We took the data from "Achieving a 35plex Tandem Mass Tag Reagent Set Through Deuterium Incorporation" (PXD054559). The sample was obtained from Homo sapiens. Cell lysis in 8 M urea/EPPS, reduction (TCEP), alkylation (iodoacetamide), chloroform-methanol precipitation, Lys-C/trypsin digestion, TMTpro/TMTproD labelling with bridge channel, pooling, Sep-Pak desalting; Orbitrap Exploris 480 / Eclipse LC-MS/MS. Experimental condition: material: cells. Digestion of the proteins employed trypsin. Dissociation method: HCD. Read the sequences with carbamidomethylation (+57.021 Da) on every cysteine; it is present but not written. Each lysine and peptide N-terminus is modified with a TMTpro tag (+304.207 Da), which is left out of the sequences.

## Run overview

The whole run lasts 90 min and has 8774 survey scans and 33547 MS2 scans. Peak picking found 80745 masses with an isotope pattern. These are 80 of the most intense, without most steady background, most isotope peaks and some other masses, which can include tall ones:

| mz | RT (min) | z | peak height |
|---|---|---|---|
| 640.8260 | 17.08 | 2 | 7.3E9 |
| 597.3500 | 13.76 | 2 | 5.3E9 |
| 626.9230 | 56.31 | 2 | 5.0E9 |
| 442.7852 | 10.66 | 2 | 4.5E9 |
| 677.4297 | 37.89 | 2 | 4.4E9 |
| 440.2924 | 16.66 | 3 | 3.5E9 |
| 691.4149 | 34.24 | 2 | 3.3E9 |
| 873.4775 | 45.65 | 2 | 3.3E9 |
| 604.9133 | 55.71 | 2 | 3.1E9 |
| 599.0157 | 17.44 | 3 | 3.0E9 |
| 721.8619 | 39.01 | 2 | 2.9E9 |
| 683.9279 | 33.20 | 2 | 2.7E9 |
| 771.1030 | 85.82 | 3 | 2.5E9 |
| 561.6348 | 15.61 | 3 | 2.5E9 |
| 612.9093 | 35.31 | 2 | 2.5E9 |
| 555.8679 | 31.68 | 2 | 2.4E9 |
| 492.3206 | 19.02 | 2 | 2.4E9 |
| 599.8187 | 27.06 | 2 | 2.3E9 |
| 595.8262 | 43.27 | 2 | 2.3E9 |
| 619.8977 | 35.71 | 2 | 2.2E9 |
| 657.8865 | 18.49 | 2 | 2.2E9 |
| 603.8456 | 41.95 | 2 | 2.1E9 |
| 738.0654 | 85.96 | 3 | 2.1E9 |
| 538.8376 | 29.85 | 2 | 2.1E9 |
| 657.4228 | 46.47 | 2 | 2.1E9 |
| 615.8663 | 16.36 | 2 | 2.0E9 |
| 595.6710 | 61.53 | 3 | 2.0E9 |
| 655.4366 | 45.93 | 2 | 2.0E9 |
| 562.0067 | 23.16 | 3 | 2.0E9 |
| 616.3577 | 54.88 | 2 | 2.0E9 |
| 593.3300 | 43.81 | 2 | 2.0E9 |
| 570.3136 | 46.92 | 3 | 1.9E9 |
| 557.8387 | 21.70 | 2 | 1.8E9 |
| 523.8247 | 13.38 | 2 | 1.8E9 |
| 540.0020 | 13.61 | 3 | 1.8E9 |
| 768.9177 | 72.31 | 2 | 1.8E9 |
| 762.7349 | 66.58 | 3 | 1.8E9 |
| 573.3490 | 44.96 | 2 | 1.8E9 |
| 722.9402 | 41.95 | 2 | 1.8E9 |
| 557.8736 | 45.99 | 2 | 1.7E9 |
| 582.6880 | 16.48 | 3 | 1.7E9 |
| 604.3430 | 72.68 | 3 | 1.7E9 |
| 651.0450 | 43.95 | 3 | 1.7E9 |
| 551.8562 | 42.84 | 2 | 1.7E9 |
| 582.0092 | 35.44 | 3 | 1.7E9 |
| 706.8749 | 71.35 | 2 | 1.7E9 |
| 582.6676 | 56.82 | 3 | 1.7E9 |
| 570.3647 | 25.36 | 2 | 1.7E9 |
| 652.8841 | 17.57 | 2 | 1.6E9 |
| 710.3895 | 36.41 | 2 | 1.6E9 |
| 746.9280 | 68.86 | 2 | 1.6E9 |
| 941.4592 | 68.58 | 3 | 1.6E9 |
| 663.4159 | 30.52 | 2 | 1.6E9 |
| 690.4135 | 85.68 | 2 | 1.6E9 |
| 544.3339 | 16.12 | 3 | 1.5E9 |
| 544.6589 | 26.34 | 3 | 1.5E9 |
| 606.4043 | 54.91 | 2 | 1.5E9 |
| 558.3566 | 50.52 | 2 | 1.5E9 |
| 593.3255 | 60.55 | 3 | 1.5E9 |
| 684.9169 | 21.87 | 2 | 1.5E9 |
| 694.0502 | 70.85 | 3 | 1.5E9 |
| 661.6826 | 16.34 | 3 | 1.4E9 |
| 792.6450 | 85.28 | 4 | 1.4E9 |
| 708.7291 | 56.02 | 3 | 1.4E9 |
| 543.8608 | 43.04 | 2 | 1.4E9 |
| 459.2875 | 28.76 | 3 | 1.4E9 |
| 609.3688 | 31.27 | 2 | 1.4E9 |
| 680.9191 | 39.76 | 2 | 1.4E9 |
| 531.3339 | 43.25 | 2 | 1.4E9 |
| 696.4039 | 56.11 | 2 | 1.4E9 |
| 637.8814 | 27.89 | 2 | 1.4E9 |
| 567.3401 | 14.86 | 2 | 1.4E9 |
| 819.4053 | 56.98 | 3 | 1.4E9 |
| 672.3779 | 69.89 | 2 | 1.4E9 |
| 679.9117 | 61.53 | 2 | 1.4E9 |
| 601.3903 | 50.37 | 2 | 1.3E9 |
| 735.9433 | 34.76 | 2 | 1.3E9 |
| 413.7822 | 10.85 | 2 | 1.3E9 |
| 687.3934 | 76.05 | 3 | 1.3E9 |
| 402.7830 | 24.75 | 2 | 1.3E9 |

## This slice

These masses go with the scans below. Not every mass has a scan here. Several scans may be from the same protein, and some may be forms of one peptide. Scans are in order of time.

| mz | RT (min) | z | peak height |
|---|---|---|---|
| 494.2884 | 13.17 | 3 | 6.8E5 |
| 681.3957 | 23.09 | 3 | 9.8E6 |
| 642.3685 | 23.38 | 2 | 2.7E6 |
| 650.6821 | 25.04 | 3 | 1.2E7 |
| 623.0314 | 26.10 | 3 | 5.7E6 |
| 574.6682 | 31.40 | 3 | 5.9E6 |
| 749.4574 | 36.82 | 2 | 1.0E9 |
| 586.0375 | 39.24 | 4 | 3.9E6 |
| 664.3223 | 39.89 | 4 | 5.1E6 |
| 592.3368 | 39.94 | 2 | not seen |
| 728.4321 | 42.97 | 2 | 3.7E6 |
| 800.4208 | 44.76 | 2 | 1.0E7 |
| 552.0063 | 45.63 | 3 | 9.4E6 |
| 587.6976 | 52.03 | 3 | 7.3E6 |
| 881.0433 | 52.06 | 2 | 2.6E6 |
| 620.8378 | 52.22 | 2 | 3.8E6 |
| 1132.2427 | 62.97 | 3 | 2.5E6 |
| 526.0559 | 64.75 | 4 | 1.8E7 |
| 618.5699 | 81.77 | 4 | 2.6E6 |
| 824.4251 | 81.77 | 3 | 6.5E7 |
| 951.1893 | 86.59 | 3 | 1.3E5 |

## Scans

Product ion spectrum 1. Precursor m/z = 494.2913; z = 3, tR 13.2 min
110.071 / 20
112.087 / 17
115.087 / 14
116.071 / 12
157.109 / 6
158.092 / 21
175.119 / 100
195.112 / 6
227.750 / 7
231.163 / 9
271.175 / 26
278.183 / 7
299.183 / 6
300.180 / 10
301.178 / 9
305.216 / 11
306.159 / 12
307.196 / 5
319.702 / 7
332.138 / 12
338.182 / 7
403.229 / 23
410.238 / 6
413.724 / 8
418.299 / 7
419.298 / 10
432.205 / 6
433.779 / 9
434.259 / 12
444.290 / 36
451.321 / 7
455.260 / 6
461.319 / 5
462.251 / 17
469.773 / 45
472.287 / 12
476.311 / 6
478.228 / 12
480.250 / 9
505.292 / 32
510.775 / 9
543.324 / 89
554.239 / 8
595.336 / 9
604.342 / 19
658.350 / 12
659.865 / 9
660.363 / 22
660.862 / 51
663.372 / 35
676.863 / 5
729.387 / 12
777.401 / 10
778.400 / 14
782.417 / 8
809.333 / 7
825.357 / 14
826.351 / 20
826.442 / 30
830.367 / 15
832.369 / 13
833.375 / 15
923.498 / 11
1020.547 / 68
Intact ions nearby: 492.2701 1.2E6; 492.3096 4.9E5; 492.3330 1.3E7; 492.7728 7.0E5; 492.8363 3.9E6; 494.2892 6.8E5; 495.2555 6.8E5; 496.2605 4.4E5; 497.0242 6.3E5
Assigned peaks:
m/z 175.119: y1
m/z 472.287: y4
m/z 543.324: y5
m/z 658.350: y6
m/z 729.387: y7
m/z 826.442: y8
m/z 413.724: y8++
m/z 923.498: y9
m/z 462.251: y9++
m/z 1020.547: y10
m/z 510.775: y10++
m/z 461.319: b1
m/z 231.163: b1++
m/z 469.773: b6++
m/z 505.292: b7++
m/z 604.342: b9++
m/z 157.109: y1-H2O
m/z 158.092: y1-NH3
m/z 455.260: y4-NH3
m/z 271.175: b2-NH3++
m/z 319.702: b3-NH3++
m/z 595.336: b9-H2O++
m/z 195.112: internal PP
m/z 478.228: internal PPPAD
m/z 112.087: immonium R-NH3
m/z 305.216: tag ion
Peptide call: RPPPADAPTVR - high
Protein: Trinucleotide repeat-containing gene 18 protein (TNRC18, O15417)

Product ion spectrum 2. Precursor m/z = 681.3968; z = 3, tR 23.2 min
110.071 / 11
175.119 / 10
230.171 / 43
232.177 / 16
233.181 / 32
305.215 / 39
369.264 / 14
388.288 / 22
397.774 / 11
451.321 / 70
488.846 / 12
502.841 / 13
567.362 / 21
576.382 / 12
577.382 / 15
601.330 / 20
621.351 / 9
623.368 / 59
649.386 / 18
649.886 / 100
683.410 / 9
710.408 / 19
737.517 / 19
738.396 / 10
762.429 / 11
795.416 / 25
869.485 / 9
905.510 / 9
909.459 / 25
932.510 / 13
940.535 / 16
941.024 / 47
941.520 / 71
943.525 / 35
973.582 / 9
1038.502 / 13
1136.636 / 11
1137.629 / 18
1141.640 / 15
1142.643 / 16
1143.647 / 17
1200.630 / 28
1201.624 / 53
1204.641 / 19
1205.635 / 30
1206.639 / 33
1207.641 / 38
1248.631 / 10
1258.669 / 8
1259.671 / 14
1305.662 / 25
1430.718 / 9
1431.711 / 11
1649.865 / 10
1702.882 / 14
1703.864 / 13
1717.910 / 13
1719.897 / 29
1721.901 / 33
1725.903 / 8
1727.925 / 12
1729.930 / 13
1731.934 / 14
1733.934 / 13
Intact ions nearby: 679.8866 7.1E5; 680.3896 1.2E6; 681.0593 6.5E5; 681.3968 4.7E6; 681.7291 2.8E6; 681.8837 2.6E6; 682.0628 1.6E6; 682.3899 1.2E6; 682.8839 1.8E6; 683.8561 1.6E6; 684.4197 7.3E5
Assigned peaks:
m/z 451.321: y1
m/z 623.368: y3
m/z 738.396: y4
m/z 795.416: y5
m/z 909.459: y6
m/z 1038.502: y7
m/z 1248.631: y9
m/z 1305.662: y10
m/z 737.517: b1
m/z 369.264: b1++
m/z 397.774: b2++
m/z 502.841: b4++
m/z 567.362: b5++
m/z 710.408: b8++
m/z 305.215: tag ion
Peptide call: KGPLENGDGDK - high
Protein: Polycomb group RING finger protein 2 (PCGF2, P35227)

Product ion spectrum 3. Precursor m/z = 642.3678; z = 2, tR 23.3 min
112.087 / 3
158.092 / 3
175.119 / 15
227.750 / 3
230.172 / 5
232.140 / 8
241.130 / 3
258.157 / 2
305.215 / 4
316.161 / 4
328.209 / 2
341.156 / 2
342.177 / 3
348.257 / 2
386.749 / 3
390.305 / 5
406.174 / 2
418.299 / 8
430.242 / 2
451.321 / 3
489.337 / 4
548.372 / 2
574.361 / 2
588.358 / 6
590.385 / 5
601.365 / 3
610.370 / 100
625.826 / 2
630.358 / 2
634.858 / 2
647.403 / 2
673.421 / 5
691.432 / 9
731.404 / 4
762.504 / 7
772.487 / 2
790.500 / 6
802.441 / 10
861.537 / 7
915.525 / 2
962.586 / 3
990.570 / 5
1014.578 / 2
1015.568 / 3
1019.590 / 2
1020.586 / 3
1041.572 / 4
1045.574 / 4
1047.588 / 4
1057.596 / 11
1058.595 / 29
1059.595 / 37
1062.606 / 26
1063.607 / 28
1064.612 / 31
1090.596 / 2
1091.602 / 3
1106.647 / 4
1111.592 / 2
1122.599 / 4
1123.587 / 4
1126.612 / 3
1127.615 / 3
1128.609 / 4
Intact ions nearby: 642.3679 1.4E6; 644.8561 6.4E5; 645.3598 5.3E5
Assigned peaks:
m/z 175.119: y1
m/z 418.299: b1
m/z 489.337: b2
m/z 590.385: b3
m/z 691.432: b4
m/z 790.500: b5
m/z 861.537: b6
m/z 962.586: b7
m/z 158.092: y1-NH3
m/z 258.157: y2-CH4SO
m/z 406.174: y3-NH3
m/z 430.242: y4-CH4SO
m/z 630.358: y6-CH4SO
m/z 731.404: y7-CH4SO
m/z 802.441: y8-CH4SO
m/z 673.421: b4-H2O
m/z 772.487: b5-H2O
m/z 1091.602: b8-H2O
m/z 390.305: a1
m/z 762.504: a5
m/z 610.370: precursor-CH4SO++
m/z 112.087: immonium R-NH3
m/z 305.215: tag ion
Peptide call: LATTVATM(ox)R - high
Protein: Conserved oligomeric Golgi complex subunit 7 (COG7, P83436)

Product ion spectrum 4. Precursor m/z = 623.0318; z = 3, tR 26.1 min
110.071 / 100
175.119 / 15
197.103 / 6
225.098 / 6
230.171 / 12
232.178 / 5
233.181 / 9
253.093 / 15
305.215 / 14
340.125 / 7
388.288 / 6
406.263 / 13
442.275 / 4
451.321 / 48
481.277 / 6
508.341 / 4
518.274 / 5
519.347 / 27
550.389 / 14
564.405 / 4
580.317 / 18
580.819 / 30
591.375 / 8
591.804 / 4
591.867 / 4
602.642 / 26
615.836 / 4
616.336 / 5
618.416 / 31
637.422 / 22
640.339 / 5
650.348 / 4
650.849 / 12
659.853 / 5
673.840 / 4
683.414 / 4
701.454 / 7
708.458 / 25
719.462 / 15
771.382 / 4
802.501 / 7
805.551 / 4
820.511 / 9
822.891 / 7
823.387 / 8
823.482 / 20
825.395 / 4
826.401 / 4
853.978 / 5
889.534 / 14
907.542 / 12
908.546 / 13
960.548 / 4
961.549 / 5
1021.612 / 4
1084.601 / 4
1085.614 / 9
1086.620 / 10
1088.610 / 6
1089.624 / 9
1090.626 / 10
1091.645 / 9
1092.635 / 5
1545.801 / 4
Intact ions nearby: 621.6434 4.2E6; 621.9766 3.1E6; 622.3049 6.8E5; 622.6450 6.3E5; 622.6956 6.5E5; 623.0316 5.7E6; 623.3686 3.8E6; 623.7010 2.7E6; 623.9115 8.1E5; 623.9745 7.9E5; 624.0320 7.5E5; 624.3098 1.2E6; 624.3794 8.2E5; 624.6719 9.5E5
Assigned peaks:
m/z 451.321: y1
m/z 550.389: y2
m/z 637.422: y3
m/z 708.458: y4
m/z 823.482: y5
m/z 960.548: y6
m/z 406.263: b1
m/z 519.347: b2
m/z 618.416: b3
m/z 719.462: b4
m/z 820.511: b5
m/z 907.542: b6
m/z 580.317: b8++
m/z 615.836: b9++
m/z 616.336: y9-H2O++
m/z 701.454: b4-H2O
m/z 802.501: b5-H2O
m/z 889.534: b6-H2O
m/z 650.348: b10-H2O++
m/z 197.103: internal SH-CO
m/z 225.098: internal SH
m/z 253.093: internal HD
m/z 340.125: internal SHD
m/z 110.071: immonium H
m/z 305.215: tag ion
m/z 908.546: b6 M+1
m/z 961.549: y6 M+1
Peptide call: TLVTTSHDASVK - high
Protein: WD repeat-containing protein 1 (WDR1, O75083)

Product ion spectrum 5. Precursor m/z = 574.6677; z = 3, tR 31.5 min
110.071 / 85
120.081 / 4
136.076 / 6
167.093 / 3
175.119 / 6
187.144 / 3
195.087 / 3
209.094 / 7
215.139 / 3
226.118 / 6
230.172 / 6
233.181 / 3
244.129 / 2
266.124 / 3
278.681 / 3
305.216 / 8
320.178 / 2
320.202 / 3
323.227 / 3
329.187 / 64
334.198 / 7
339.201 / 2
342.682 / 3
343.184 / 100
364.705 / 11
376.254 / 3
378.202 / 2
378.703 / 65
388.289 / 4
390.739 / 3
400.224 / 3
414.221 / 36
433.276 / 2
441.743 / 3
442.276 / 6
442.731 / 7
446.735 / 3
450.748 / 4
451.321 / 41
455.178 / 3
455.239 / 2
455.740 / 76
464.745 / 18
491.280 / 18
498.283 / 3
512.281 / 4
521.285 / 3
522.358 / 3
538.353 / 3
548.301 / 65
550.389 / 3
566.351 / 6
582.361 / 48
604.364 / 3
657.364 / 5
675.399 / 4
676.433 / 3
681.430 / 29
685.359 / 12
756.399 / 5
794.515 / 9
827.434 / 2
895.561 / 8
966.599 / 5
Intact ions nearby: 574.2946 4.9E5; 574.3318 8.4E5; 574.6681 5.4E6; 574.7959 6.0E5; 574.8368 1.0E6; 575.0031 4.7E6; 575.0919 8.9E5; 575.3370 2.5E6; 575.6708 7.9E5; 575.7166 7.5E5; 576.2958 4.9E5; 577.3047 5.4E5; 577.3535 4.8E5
Assigned peaks:
m/z 451.321: y1
m/z 582.361: y2
m/z 681.430: y3
m/z 794.515: y4
m/z 895.561: y5
m/z 966.599: y6
m/z 376.254: b1
m/z 491.280: b2
m/z 548.301: b3
m/z 685.359: b4
m/z 343.184: b4++
m/z 756.399: b5
m/z 378.703: b5++
m/z 827.434: b6
m/z 414.221: b6++
m/z 464.745: b7++
m/z 521.285: b8++
m/z 455.740: b7-H2O++
m/z 512.281: b8-H2O++
m/z 657.364: a4
m/z 167.093: internal GH-CO
m/z 187.144: internal TL-CO
m/z 195.087: internal GH
m/z 215.139: internal TL
m/z 226.118: internal AAT-H2O
m/z 244.129: internal AAT
m/z 266.124: internal GHA
m/z 110.071: immonium H
m/z 305.216: tag ion
Peptide call: ADGHAATLVMK - high
Protein: Conserved oligomeric Golgi complex subunit 7 (COG7, P83436)

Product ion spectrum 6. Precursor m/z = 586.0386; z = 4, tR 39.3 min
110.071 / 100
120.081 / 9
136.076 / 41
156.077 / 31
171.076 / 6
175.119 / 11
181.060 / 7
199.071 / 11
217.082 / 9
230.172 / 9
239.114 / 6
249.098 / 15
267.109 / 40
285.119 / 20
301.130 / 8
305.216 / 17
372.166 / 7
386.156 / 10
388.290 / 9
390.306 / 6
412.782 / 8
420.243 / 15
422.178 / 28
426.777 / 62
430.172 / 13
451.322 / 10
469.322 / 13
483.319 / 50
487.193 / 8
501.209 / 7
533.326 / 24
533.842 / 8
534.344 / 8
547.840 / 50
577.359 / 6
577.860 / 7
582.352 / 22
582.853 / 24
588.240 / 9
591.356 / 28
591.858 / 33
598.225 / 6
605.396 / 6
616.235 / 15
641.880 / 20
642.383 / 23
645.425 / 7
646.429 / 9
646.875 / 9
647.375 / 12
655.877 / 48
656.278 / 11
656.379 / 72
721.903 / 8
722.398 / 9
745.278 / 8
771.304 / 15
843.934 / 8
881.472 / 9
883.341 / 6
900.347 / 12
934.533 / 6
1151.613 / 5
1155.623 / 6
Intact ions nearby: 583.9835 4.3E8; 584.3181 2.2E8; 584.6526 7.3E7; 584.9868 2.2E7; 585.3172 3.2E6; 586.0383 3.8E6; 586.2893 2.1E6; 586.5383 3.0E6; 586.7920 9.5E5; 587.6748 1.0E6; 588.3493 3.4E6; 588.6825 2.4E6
Assigned peaks:
m/z 156.077: y1
m/z 285.119: y2
m/z 422.178: y3
m/z 656.278: y5
m/z 771.304: y6
m/z 386.156: y6++
m/z 900.347: y7
m/z 420.243: b1
m/z 426.777: b2++
m/z 483.319: b3++
m/z 547.840: b4++
m/z 591.356: b5++
m/z 655.877: b6++
m/z 267.109: y2-H2O
m/z 582.352: b5-H2O++
m/z 646.875: b6-H2O++
m/z 199.071: internal ES-H2O
m/z 217.082: internal ES
m/z 301.130: internal YH
m/z 372.166: internal AYH
m/z 430.172: internal YHE
m/z 487.193: internal DAYH
m/z 501.209: internal AYHE
m/z 110.071: immonium H
m/z 136.076: immonium Y
m/z 305.216: tag ion
m/z 582.853: b5-H2O++ M+1
m/z 591.858: b5++ M+1
m/z 647.375: b6-H2O++ M+1
m/z 656.379: b6++ M+1
Peptide call: DKLESEMEDAYHEH - high
Protein: Splicing factor, proline- and glutamine-rich (SFPQ, P23246)

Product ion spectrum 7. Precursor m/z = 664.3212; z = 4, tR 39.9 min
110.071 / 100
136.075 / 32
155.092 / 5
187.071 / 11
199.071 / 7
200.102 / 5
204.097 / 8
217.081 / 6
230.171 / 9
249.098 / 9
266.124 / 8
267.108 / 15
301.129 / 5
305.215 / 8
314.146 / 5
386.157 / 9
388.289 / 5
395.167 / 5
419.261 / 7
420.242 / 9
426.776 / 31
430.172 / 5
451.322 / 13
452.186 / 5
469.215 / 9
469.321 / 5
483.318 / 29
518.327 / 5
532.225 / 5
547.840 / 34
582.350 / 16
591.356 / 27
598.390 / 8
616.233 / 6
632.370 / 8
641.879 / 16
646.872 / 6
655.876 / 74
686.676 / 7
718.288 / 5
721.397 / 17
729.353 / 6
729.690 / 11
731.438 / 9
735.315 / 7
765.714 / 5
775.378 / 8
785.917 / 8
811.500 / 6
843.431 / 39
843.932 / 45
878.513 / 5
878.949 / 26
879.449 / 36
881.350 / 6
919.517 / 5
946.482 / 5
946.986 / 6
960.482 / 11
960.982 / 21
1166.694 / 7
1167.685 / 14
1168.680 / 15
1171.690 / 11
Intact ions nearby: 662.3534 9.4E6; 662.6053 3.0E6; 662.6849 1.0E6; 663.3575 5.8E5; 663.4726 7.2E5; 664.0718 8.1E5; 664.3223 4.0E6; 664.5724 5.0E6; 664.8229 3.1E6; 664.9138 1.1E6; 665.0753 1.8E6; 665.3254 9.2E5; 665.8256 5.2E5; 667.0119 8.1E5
Against scan 6, this peptide measures about 313.13 Da heavier. The peaks in common include that scan's b1, b2++, b3++, b4++, b5++ and b6++. Moved by the same mass: scan 6's y1 to 469.215 (y4 here), y3 to 735.315 (y6 here).
Assigned peaks:
m/z 204.097: y2
m/z 469.215: y4
m/z 735.315: y6
m/z 420.242: b1
m/z 426.776: b2++
m/z 483.318: b3++
m/z 547.840: b4++
m/z 591.356: b5++
m/z 655.876: b6++
m/z 721.397: b7++
m/z 785.917: b8++
m/z 843.431: b9++
m/z 878.949: b10++
m/z 960.482: b11++
m/z 729.353: b13+++
m/z 187.071: y2-NH3
m/z 314.146: y3-H2O
m/z 452.186: y4-NH3
m/z 718.288: y6-NH3
m/z 881.350: y7-NH3
m/z 582.350: b5-H2O++
m/z 646.872: b6-H2O++
m/z 199.071: internal ES-H2O
m/z 200.102: internal QA
m/z 217.081: internal ES
m/z 249.098: internal HE-H2O
m/z 266.124: internal HQ
m/z 267.108: internal HE
m/z 301.129: internal YH
m/z 395.167: internal EHQ
m/z 430.172: internal YHE
m/z 532.225: internal HEHQ
m/z 110.071: immonium H
m/z 136.075: immonium Y
m/z 305.215: tag ion
m/z 729.690: b13+++ M+1
m/z 843.932: b9++ M+1
m/z 879.449: b10++ M+1
m/z 960.982: b11++ M+1
Peptide call: DKLESEMEDAYHEHQAN - high
Protein: Splicing factor, proline- and glutamine-rich (SFPQ, P23246)

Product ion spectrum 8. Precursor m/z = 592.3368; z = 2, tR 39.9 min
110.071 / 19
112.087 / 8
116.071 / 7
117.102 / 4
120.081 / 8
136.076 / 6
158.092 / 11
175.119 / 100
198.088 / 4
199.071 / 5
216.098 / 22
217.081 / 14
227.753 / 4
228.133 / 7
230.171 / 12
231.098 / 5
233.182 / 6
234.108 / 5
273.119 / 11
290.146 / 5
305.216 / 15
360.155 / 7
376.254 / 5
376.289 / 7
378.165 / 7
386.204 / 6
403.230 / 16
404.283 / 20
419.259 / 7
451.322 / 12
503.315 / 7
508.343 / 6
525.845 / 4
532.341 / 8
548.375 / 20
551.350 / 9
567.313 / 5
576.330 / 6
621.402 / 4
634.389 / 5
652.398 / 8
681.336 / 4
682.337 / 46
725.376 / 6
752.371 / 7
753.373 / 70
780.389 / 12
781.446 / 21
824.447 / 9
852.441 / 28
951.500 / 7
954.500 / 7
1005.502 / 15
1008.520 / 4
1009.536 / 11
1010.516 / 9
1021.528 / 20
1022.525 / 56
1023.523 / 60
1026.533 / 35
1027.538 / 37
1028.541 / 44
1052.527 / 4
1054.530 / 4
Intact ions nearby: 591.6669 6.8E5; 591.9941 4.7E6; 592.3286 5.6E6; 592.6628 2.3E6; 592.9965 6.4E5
Assigned peaks:
m/z 175.119: y1
m/z 290.146: y2
m/z 403.230: y3
m/z 780.389: y6
m/z 404.283: b1
m/z 551.350: b2
m/z 652.398: b3
m/z 781.446: b4
m/z 158.092: y1-NH3
m/z 273.119: y2-NH3
m/z 386.204: y3-NH3
m/z 634.389: b3-H2O
m/z 376.289: a1
m/z 360.155: internal FTE-H2O
m/z 378.165: internal FTE
m/z 112.087: immonium R-NH3
m/z 120.081: immonium F
m/z 305.216: tag ion
Peptide call: VFTEIDR - high
Protein: Conserved oligomeric Golgi complex subunit 7 (COG7, P83436)

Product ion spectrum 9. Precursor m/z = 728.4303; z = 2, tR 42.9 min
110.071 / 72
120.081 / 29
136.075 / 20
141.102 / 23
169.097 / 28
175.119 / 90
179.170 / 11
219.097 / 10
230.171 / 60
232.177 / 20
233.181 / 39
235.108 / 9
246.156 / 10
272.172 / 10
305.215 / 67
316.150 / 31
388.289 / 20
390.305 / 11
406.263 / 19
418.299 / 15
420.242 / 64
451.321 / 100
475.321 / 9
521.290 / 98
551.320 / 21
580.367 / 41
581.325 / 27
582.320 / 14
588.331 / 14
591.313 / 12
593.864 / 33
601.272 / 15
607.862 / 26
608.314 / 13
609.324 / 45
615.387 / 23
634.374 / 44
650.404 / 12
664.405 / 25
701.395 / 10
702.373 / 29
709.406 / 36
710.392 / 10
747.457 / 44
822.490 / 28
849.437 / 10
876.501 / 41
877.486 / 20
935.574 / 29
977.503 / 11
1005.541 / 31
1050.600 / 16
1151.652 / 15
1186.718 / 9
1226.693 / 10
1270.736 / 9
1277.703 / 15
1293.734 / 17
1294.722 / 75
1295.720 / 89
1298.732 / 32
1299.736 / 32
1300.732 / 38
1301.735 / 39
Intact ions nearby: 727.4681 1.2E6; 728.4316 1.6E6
Assigned peaks:
m/z 451.321: y1
m/z 580.367: y2
m/z 709.406: y3
m/z 822.490: y4
m/z 935.574: y5
m/z 1050.600: y6
m/z 406.263: b1
m/z 521.290: b2
m/z 634.374: b3
m/z 747.457: b4
m/z 876.501: b5
m/z 1005.541: b6
m/z 305.215: tag ion
Peptide call: TDLLEEK - medium; TDLIEEK - very low; TDILEEK - very low
Mass alone cannot separate the I and L versions.
Protein: Guanine nucleotide-binding protein subunit alpha-13 (GNA13, Q14344) (or a close relative)

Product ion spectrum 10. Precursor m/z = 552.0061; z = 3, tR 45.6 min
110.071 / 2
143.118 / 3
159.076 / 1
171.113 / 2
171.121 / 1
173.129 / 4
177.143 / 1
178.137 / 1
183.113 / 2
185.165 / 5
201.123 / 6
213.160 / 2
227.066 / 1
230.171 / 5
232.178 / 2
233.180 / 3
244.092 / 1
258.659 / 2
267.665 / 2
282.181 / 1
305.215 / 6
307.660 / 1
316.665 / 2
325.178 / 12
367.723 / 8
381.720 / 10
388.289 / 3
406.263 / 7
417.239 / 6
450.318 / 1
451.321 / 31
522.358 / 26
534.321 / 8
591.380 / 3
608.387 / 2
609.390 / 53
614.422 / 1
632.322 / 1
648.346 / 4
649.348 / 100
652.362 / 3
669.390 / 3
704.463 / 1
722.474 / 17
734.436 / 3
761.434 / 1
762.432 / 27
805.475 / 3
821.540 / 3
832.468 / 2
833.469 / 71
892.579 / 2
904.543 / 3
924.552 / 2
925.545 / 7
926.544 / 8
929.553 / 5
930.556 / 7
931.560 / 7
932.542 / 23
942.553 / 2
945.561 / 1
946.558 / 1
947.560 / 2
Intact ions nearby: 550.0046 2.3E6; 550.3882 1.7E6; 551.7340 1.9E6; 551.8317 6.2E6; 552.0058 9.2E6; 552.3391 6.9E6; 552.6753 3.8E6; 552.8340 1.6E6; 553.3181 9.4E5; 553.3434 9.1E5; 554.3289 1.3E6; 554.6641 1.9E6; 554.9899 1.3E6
Assigned peaks:
m/z 451.321: y1
m/z 522.358: y2
m/z 609.390: y3
m/z 722.474: y4
m/z 821.540: y5
m/z 892.579: y6
m/z 406.263: b1
m/z 534.321: b2
m/z 649.348: b3
m/z 762.432: b4
m/z 833.469: b5
m/z 932.542: b6
m/z 591.380: y3-H2O
m/z 704.463: y4-H2O
m/z 632.322: b3-NH3
m/z 734.436: a4
m/z 805.475: a5
m/z 904.543: a6
m/z 143.118: internal AV-CO
m/z 159.076: internal SA
m/z 171.113: internal AV
m/z 173.129: internal IS-CO
m/z 183.113: internal IS-H2O
m/z 185.165: internal VI-CO
m/z 201.123: internal IS
m/z 213.160: internal VI
m/z 244.092: internal QD
m/z 305.215: tag ion
Peptide call: TQDIAVISAK - high
Protein: Conserved oligomeric Golgi complex subunit 7 (COG7, P83436)

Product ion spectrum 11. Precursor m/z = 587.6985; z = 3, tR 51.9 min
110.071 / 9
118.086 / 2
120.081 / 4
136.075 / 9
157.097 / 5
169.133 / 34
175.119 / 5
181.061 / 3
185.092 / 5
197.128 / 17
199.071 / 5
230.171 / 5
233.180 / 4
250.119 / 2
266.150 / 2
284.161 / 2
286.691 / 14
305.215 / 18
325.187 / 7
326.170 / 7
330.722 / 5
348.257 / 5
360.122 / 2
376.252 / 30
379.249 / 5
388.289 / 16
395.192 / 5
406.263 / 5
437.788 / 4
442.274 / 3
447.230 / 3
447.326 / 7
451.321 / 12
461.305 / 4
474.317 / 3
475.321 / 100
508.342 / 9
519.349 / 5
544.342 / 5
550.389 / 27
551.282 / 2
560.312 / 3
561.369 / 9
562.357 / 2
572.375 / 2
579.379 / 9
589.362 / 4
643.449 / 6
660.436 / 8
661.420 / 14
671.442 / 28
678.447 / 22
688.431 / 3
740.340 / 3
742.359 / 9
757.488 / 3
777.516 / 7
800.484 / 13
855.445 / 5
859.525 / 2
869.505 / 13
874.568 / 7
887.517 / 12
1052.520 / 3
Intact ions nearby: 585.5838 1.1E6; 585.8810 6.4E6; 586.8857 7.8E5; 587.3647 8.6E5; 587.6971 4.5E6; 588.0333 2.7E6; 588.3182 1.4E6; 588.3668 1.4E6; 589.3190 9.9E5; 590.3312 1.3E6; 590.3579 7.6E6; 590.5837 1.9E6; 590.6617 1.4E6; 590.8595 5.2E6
Assigned peaks:
m/z 118.086: y1
m/z 550.389: y2
m/z 678.447: y3
m/z 777.516: y4
m/z 874.568: y5
m/z 437.788: y5++
m/z 376.252: b1
m/z 475.321: b2
m/z 572.375: b3
m/z 671.442: b4
m/z 800.484: b5
m/z 887.517: b6
m/z 660.436: y3-H2O
m/z 661.420: y3-NH3
m/z 869.505: b6-H2O
m/z 348.257: a1
m/z 447.326: a2
m/z 643.449: a4
m/z 859.525: a6
m/z 157.097: internal SP-CO
m/z 169.133: internal VP-CO
m/z 185.092: internal SP
m/z 197.128: internal VP
m/z 266.150: internal SPV-H2O
m/z 284.161: internal SPV
m/z 325.187: internal PVQ
m/z 326.170: internal PVE
m/z 561.369: internal QK
m/z 757.488: internal PVQK
m/z 305.215: tag ion
Peptide call: AVPVESPVQKV - high
Protein: Adenosine 3'-phospho 5'-phosphosulfate transporter 1 (SLC35B2, Q8TB61)

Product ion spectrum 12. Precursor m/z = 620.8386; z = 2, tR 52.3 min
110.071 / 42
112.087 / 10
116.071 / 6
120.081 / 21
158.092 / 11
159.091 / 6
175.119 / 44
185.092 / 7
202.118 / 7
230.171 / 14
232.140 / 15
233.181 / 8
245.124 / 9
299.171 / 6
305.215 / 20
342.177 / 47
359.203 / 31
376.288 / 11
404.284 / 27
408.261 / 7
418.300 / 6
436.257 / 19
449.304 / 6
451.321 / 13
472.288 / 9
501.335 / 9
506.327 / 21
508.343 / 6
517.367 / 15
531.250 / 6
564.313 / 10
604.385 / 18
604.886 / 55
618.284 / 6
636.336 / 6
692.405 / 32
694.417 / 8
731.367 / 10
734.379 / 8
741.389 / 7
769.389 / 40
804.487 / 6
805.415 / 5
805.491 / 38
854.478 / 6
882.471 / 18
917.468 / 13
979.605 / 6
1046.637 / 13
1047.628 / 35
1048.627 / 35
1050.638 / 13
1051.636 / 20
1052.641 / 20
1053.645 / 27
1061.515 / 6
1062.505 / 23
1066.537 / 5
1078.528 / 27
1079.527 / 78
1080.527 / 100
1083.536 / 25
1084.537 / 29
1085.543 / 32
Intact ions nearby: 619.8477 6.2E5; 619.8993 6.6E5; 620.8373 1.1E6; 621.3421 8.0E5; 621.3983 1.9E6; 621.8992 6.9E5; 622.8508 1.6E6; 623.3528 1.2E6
Assigned peaks:
m/z 175.119: y1
m/z 359.203: y3
m/z 472.288: y4
m/z 734.379: y6
m/z 805.415: y7
m/z 436.257: b1
m/z 769.389: b4
m/z 882.471: b5
m/z 1066.537: b7
m/z 158.092: y1-NH3
m/z 245.124: y2-NH3
m/z 342.177: y3-NH3
m/z 408.261: a1
m/z 741.389: a4
m/z 854.478: a5
m/z 112.087: immonium R-NH3
m/z 120.081: immonium F
m/z 305.215: tag ion
Peptide call: MADFLPSR - fairly high
Protein: Guanine nucleotide-binding protein subunit alpha-13 (GNA13, Q14344)

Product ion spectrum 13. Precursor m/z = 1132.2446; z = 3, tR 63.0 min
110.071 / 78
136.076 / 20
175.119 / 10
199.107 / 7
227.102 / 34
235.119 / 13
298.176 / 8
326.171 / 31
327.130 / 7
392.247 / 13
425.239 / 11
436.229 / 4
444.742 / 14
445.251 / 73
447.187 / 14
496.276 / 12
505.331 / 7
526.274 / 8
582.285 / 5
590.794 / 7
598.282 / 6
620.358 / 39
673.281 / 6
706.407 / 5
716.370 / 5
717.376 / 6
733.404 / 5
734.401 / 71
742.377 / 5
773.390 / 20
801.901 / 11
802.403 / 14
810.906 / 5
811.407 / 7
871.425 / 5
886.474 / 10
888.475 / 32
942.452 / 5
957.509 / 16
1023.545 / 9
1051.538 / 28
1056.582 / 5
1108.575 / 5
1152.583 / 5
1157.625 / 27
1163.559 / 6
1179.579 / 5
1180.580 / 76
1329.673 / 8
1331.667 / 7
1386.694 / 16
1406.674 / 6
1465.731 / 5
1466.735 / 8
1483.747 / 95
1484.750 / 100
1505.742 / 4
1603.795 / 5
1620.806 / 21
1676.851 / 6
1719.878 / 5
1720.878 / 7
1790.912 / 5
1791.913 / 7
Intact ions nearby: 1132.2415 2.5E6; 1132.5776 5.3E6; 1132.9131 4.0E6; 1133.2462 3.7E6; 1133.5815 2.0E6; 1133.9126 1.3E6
Assigned peaks:
m/z 175.119: y1
m/z 445.251: y4
m/z 716.370: y7
m/z 773.390: y8
m/z 886.474: y9
m/z 957.509: y10
m/z 1056.582: y11
m/z 1157.625: y12
m/z 1329.673: y14
m/z 1386.694: y15
m/z 1483.747: y16
m/z 742.377: y16++
m/z 1620.806: y17
m/z 810.906: y17++
m/z 1719.878: y18
m/z 1790.912: y19
m/z 392.247: b1
m/z 505.331: b2
m/z 620.358: b3
m/z 734.401: b4
m/z 888.475: b6
m/z 1051.538: b7
m/z 1180.580: b8
m/z 1406.674: b10
m/z 1505.742: b11
m/z 1465.731: y16-H2O
m/z 1466.735: y16-NH3
m/z 1603.795: y17-NH3
m/z 801.901: y17-H2O++
m/z 717.376: b4-NH3
m/z 1163.559: b8-NH3
m/z 1331.667: b24-NH3++
m/z 706.407: a4
m/z 1023.545: a7
m/z 1152.583: a8
m/z 199.107: internal EP-CO
m/z 227.102: internal EP
m/z 235.119: internal HP
m/z 326.171: internal PEV
m/z 327.130: internal DNP
m/z 425.239: internal PEVV
m/z 447.187: internal PGYE
m/z 496.276: internal PEVVA
m/z 673.281: internal PGYEPE
m/z 110.071: immonium H
m/z 136.076: immonium Y
m/z 802.403: y17-H2O++ M+1
m/z 811.407: y17++ M+1
m/z 1484.750: y16 M+1
m/z 1720.878: y18 M+1
m/z 1791.913: y19 M+1
Peptide call: SIDNPGYEPEVVAVHPGGDTVAIGGVDGNVR - high
Protein: WD repeat-containing protein 1 (WDR1, O75083)

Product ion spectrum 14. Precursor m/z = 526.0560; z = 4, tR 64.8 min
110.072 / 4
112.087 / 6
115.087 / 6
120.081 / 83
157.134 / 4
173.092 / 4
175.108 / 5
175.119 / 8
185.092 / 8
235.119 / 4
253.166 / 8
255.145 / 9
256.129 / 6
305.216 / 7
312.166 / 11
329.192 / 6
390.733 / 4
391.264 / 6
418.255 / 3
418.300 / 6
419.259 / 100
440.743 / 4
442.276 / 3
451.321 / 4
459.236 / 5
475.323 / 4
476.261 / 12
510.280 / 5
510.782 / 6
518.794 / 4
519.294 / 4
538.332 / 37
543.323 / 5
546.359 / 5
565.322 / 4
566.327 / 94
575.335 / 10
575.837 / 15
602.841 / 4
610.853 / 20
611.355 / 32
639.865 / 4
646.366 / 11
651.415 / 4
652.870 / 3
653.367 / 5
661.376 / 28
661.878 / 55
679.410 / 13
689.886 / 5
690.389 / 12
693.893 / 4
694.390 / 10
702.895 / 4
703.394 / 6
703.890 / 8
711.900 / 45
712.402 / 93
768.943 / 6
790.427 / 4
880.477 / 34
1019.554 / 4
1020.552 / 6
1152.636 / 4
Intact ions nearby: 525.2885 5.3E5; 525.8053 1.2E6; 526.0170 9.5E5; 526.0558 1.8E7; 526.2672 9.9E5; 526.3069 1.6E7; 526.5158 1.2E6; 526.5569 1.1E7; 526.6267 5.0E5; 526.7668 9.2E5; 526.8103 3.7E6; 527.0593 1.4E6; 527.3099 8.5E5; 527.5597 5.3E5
Assigned peaks:
m/z 175.119: y1
m/z 329.192: y3
m/z 476.261: y4
m/z 646.366: y6
m/z 880.477: y8
m/z 440.743: y8++
m/z 518.794: y9++
m/z 575.335: y10++
m/z 610.853: y11++
m/z 661.376: y12++
m/z 711.900: y13++
m/z 419.259: b1
m/z 566.327: b2
m/z 679.410: b3
m/z 255.145: y2-NH3
m/z 312.166: y3-NH3
m/z 459.236: y4-NH3
m/z 1019.554: y9-NH3
m/z 510.280: y9-NH3++
m/z 652.870: y12-NH3++
m/z 702.895: y13-H2O++
m/z 703.394: y13-NH3++
m/z 391.264: a1
m/z 538.332: a2
m/z 651.415: a3
m/z 173.092: internal TA
m/z 235.119: internal PH
m/z 442.276: internal TAIR
m/z 110.072: immonium H
m/z 112.087: immonium R-NH3
m/z 120.081: immonium F
m/z 305.216: tag ion
m/z 519.294: y9++ M+1
m/z 653.367: y12-NH3++ M+1
m/z 703.890: y13-NH3++ M+1
Peptide call: NFLTTAIRPHGIFGPR - high
Protein: Sterol-4-alpha-carboxylate 3-dehydrogenase, decarboxylating (NSDHL, Q15738)

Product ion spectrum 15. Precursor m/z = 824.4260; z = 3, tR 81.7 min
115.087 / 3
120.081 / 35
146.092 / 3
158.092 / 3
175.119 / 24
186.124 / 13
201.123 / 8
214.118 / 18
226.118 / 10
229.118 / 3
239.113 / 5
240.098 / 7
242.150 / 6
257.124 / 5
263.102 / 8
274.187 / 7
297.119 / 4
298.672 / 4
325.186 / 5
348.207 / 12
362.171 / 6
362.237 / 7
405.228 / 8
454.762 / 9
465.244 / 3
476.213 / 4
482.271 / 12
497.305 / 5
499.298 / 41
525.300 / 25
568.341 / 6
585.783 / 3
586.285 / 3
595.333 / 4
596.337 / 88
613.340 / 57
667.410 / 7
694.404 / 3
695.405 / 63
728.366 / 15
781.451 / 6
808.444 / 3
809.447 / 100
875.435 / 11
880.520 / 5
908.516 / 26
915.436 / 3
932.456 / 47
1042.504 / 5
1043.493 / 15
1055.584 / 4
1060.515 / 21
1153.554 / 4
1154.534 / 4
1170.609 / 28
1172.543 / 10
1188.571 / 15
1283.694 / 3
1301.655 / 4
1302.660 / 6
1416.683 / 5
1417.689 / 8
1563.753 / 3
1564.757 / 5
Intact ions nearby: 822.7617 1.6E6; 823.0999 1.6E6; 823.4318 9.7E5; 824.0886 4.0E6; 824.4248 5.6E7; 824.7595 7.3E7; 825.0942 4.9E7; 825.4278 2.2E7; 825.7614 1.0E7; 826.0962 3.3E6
Assigned peaks:
m/z 175.119: y1
m/z 274.187: y2
m/z 499.298: y4
m/z 613.340: y5
m/z 728.366: y6
m/z 875.435: y7
m/z 932.456: y8
m/z 1060.515: y9
m/z 1188.571: y10
m/z 1301.655: y11
m/z 1416.683: y12
m/z 1563.753: y13
m/z 362.237: b1
m/z 525.300: b2
m/z 596.337: b3
m/z 695.405: b4
m/z 809.447: b5
m/z 908.516: b6
m/z 1055.584: b7
m/z 1170.609: b8
m/z 1283.694: b9
m/z 158.092: y1-NH3
m/z 482.271: y4-NH3
m/z 915.436: y8-NH3
m/z 1042.504: y9-H2O
m/z 1043.493: y9-NH3
m/z 585.783: y10-H2O++
m/z 497.305: a2
m/z 568.341: a3
m/z 667.410: a4
m/z 781.451: a5
m/z 880.520: a6
m/z 186.124: internal VN-CO
m/z 201.123: internal DI-CO
m/z 214.118: internal VN
m/z 226.118: internal PQ
m/z 229.118: internal DI
m/z 242.150: internal IQ
m/z 257.124: internal QQ
m/z 263.102: internal FD
m/z 325.186: internal PQV
m/z 362.171: internal VFD
m/z 476.213: internal NVFD
m/z 120.081: immonium F
m/z 586.285: y10-H2O++ M+1
m/z 1302.660: y11 M+1
m/z 1417.689: y12 M+1
Peptide call: GYAVNVFDIQQGFDNPQVR - high
Protein: Sterol-4-alpha-carboxylate 3-dehydrogenase, decarboxylating (NSDHL, Q15738)

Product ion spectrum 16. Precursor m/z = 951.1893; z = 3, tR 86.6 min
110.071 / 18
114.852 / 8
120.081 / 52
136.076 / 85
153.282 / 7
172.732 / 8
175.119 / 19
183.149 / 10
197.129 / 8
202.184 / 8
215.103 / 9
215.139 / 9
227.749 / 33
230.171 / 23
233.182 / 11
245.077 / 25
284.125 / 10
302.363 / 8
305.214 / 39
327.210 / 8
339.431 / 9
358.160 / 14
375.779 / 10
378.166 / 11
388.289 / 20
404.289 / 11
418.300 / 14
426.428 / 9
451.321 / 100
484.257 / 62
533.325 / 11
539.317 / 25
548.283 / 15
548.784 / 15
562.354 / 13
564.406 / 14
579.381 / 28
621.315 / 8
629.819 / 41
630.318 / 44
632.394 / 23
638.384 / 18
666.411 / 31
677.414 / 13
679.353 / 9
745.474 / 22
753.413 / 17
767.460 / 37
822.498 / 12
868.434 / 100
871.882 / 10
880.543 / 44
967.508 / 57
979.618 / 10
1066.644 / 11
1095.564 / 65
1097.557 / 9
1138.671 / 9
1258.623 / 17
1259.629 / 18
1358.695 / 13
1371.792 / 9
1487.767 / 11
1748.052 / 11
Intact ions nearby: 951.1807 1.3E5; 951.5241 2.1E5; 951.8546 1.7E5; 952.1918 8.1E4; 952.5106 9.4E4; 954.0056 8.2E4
Assigned peaks:
m/z 451.321: y1
m/z 579.381: y2
m/z 666.411: y3
m/z 767.460: y4
m/z 880.543: y5
m/z 979.618: y6
m/z 1066.644: y7
m/z 539.317: b2
m/z 638.384: b3
m/z 753.413: b4
m/z 868.434: b5
m/z 967.508: b6
m/z 1095.564: b7
m/z 1258.623: b8
m/z 562.354: y2-NH3
m/z 197.129: internal LT-H2O
m/z 215.103: internal VD
m/z 215.139: internal LT
m/z 245.077: internal DE
m/z 358.160: internal DEI
m/z 378.166: internal YVD
m/z 136.076: immonium Y
m/z 305.214: tag ion
m/z 1259.629: b8 M+1
Peptide call: YAVDDVQYVDEIASVLTSQK - fairly high
Protein: Xaa-Pro dipeptidase (PEPD, P12955)

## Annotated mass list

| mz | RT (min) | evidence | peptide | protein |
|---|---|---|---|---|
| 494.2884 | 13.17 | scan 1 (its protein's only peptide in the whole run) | RPPPADAPTVR | TNRC18 (rests on one peptide) |
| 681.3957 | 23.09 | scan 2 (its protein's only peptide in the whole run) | KGPLENGDGDK | PCGF2 (rests on one peptide) |
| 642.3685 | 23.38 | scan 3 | LATTVATM(ox)R | COG7 |
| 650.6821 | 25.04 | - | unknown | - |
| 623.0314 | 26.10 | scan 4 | TLVTTSHDASVK | WDR1 |
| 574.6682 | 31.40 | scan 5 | ADGHAATLVMK | COG7 |
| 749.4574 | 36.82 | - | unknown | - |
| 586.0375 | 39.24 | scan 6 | DKLESEMEDAYHEH | SFPQ |
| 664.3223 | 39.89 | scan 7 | DKLESEMEDAYHEHQAN | SFPQ |
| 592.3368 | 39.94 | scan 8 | VFTEIDR | COG7 |
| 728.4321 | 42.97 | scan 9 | TDLLEEK (I or L uncertain) | GNA13 (or a close relative) |
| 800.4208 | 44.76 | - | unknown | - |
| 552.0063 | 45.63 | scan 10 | TQDIAVISAK | COG7 |
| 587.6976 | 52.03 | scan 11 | AVPVESPVQKV | SLC35B2 |
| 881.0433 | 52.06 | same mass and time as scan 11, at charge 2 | AVPVESPVQKV | SLC35B2 |
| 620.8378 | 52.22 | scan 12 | MADFLPSR | GNA13 |
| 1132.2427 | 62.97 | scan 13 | SIDNPGYEPEVVAVHPGGDTVAIGGVDGNVR | WDR1 |
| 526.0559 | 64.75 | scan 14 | NFLTTAIRPHGIFGPR | NSDHL |
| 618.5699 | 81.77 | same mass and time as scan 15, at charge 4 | GYAVNVFDIQQGFDNPQVR | NSDHL |
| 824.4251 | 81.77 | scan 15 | GYAVNVFDIQQGFDNPQVR | NSDHL |
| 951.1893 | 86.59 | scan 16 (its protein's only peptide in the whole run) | YAVDDVQYVDEIASVLTSQK | PEPD (rests on one peptide) |

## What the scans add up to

- Scans 3, 5, 8 and 10: 4 peptides of Conserved oligomeric Golgi complex subunit 7 (COG7, P83436). These scans cover residues 33-43, 144-153, 210-216 and 758-766 of its 770 residues.
- Scans 4 and 13: 2 peptides of WD repeat-containing protein 1 (WDR1, O75083). These scans cover residues 440-470 and 589-600 of its 606 residues.
- Scans 6 and 7: 2 peptides of Splicing factor, proline- and glutamine-rich (SFPQ, P23246). These scans cover residues 517-533 of its 707 residues.
- Scans 9 and 12: 2 peptides of Guanine nucleotide-binding protein subunit alpha-13 (GNA13, Q14344). These scans cover residues 1-8 and 293-299 of its 377 residues. 1 of the peptides could also come from a close relative.
- Scans 14 and 15: 2 peptides of Sterol-4-alpha-carboxylate 3-dehydrogenase, decarboxylating (NSDHL, Q15738). These scans cover residues 61-79 and 192-207 of its 373 residues.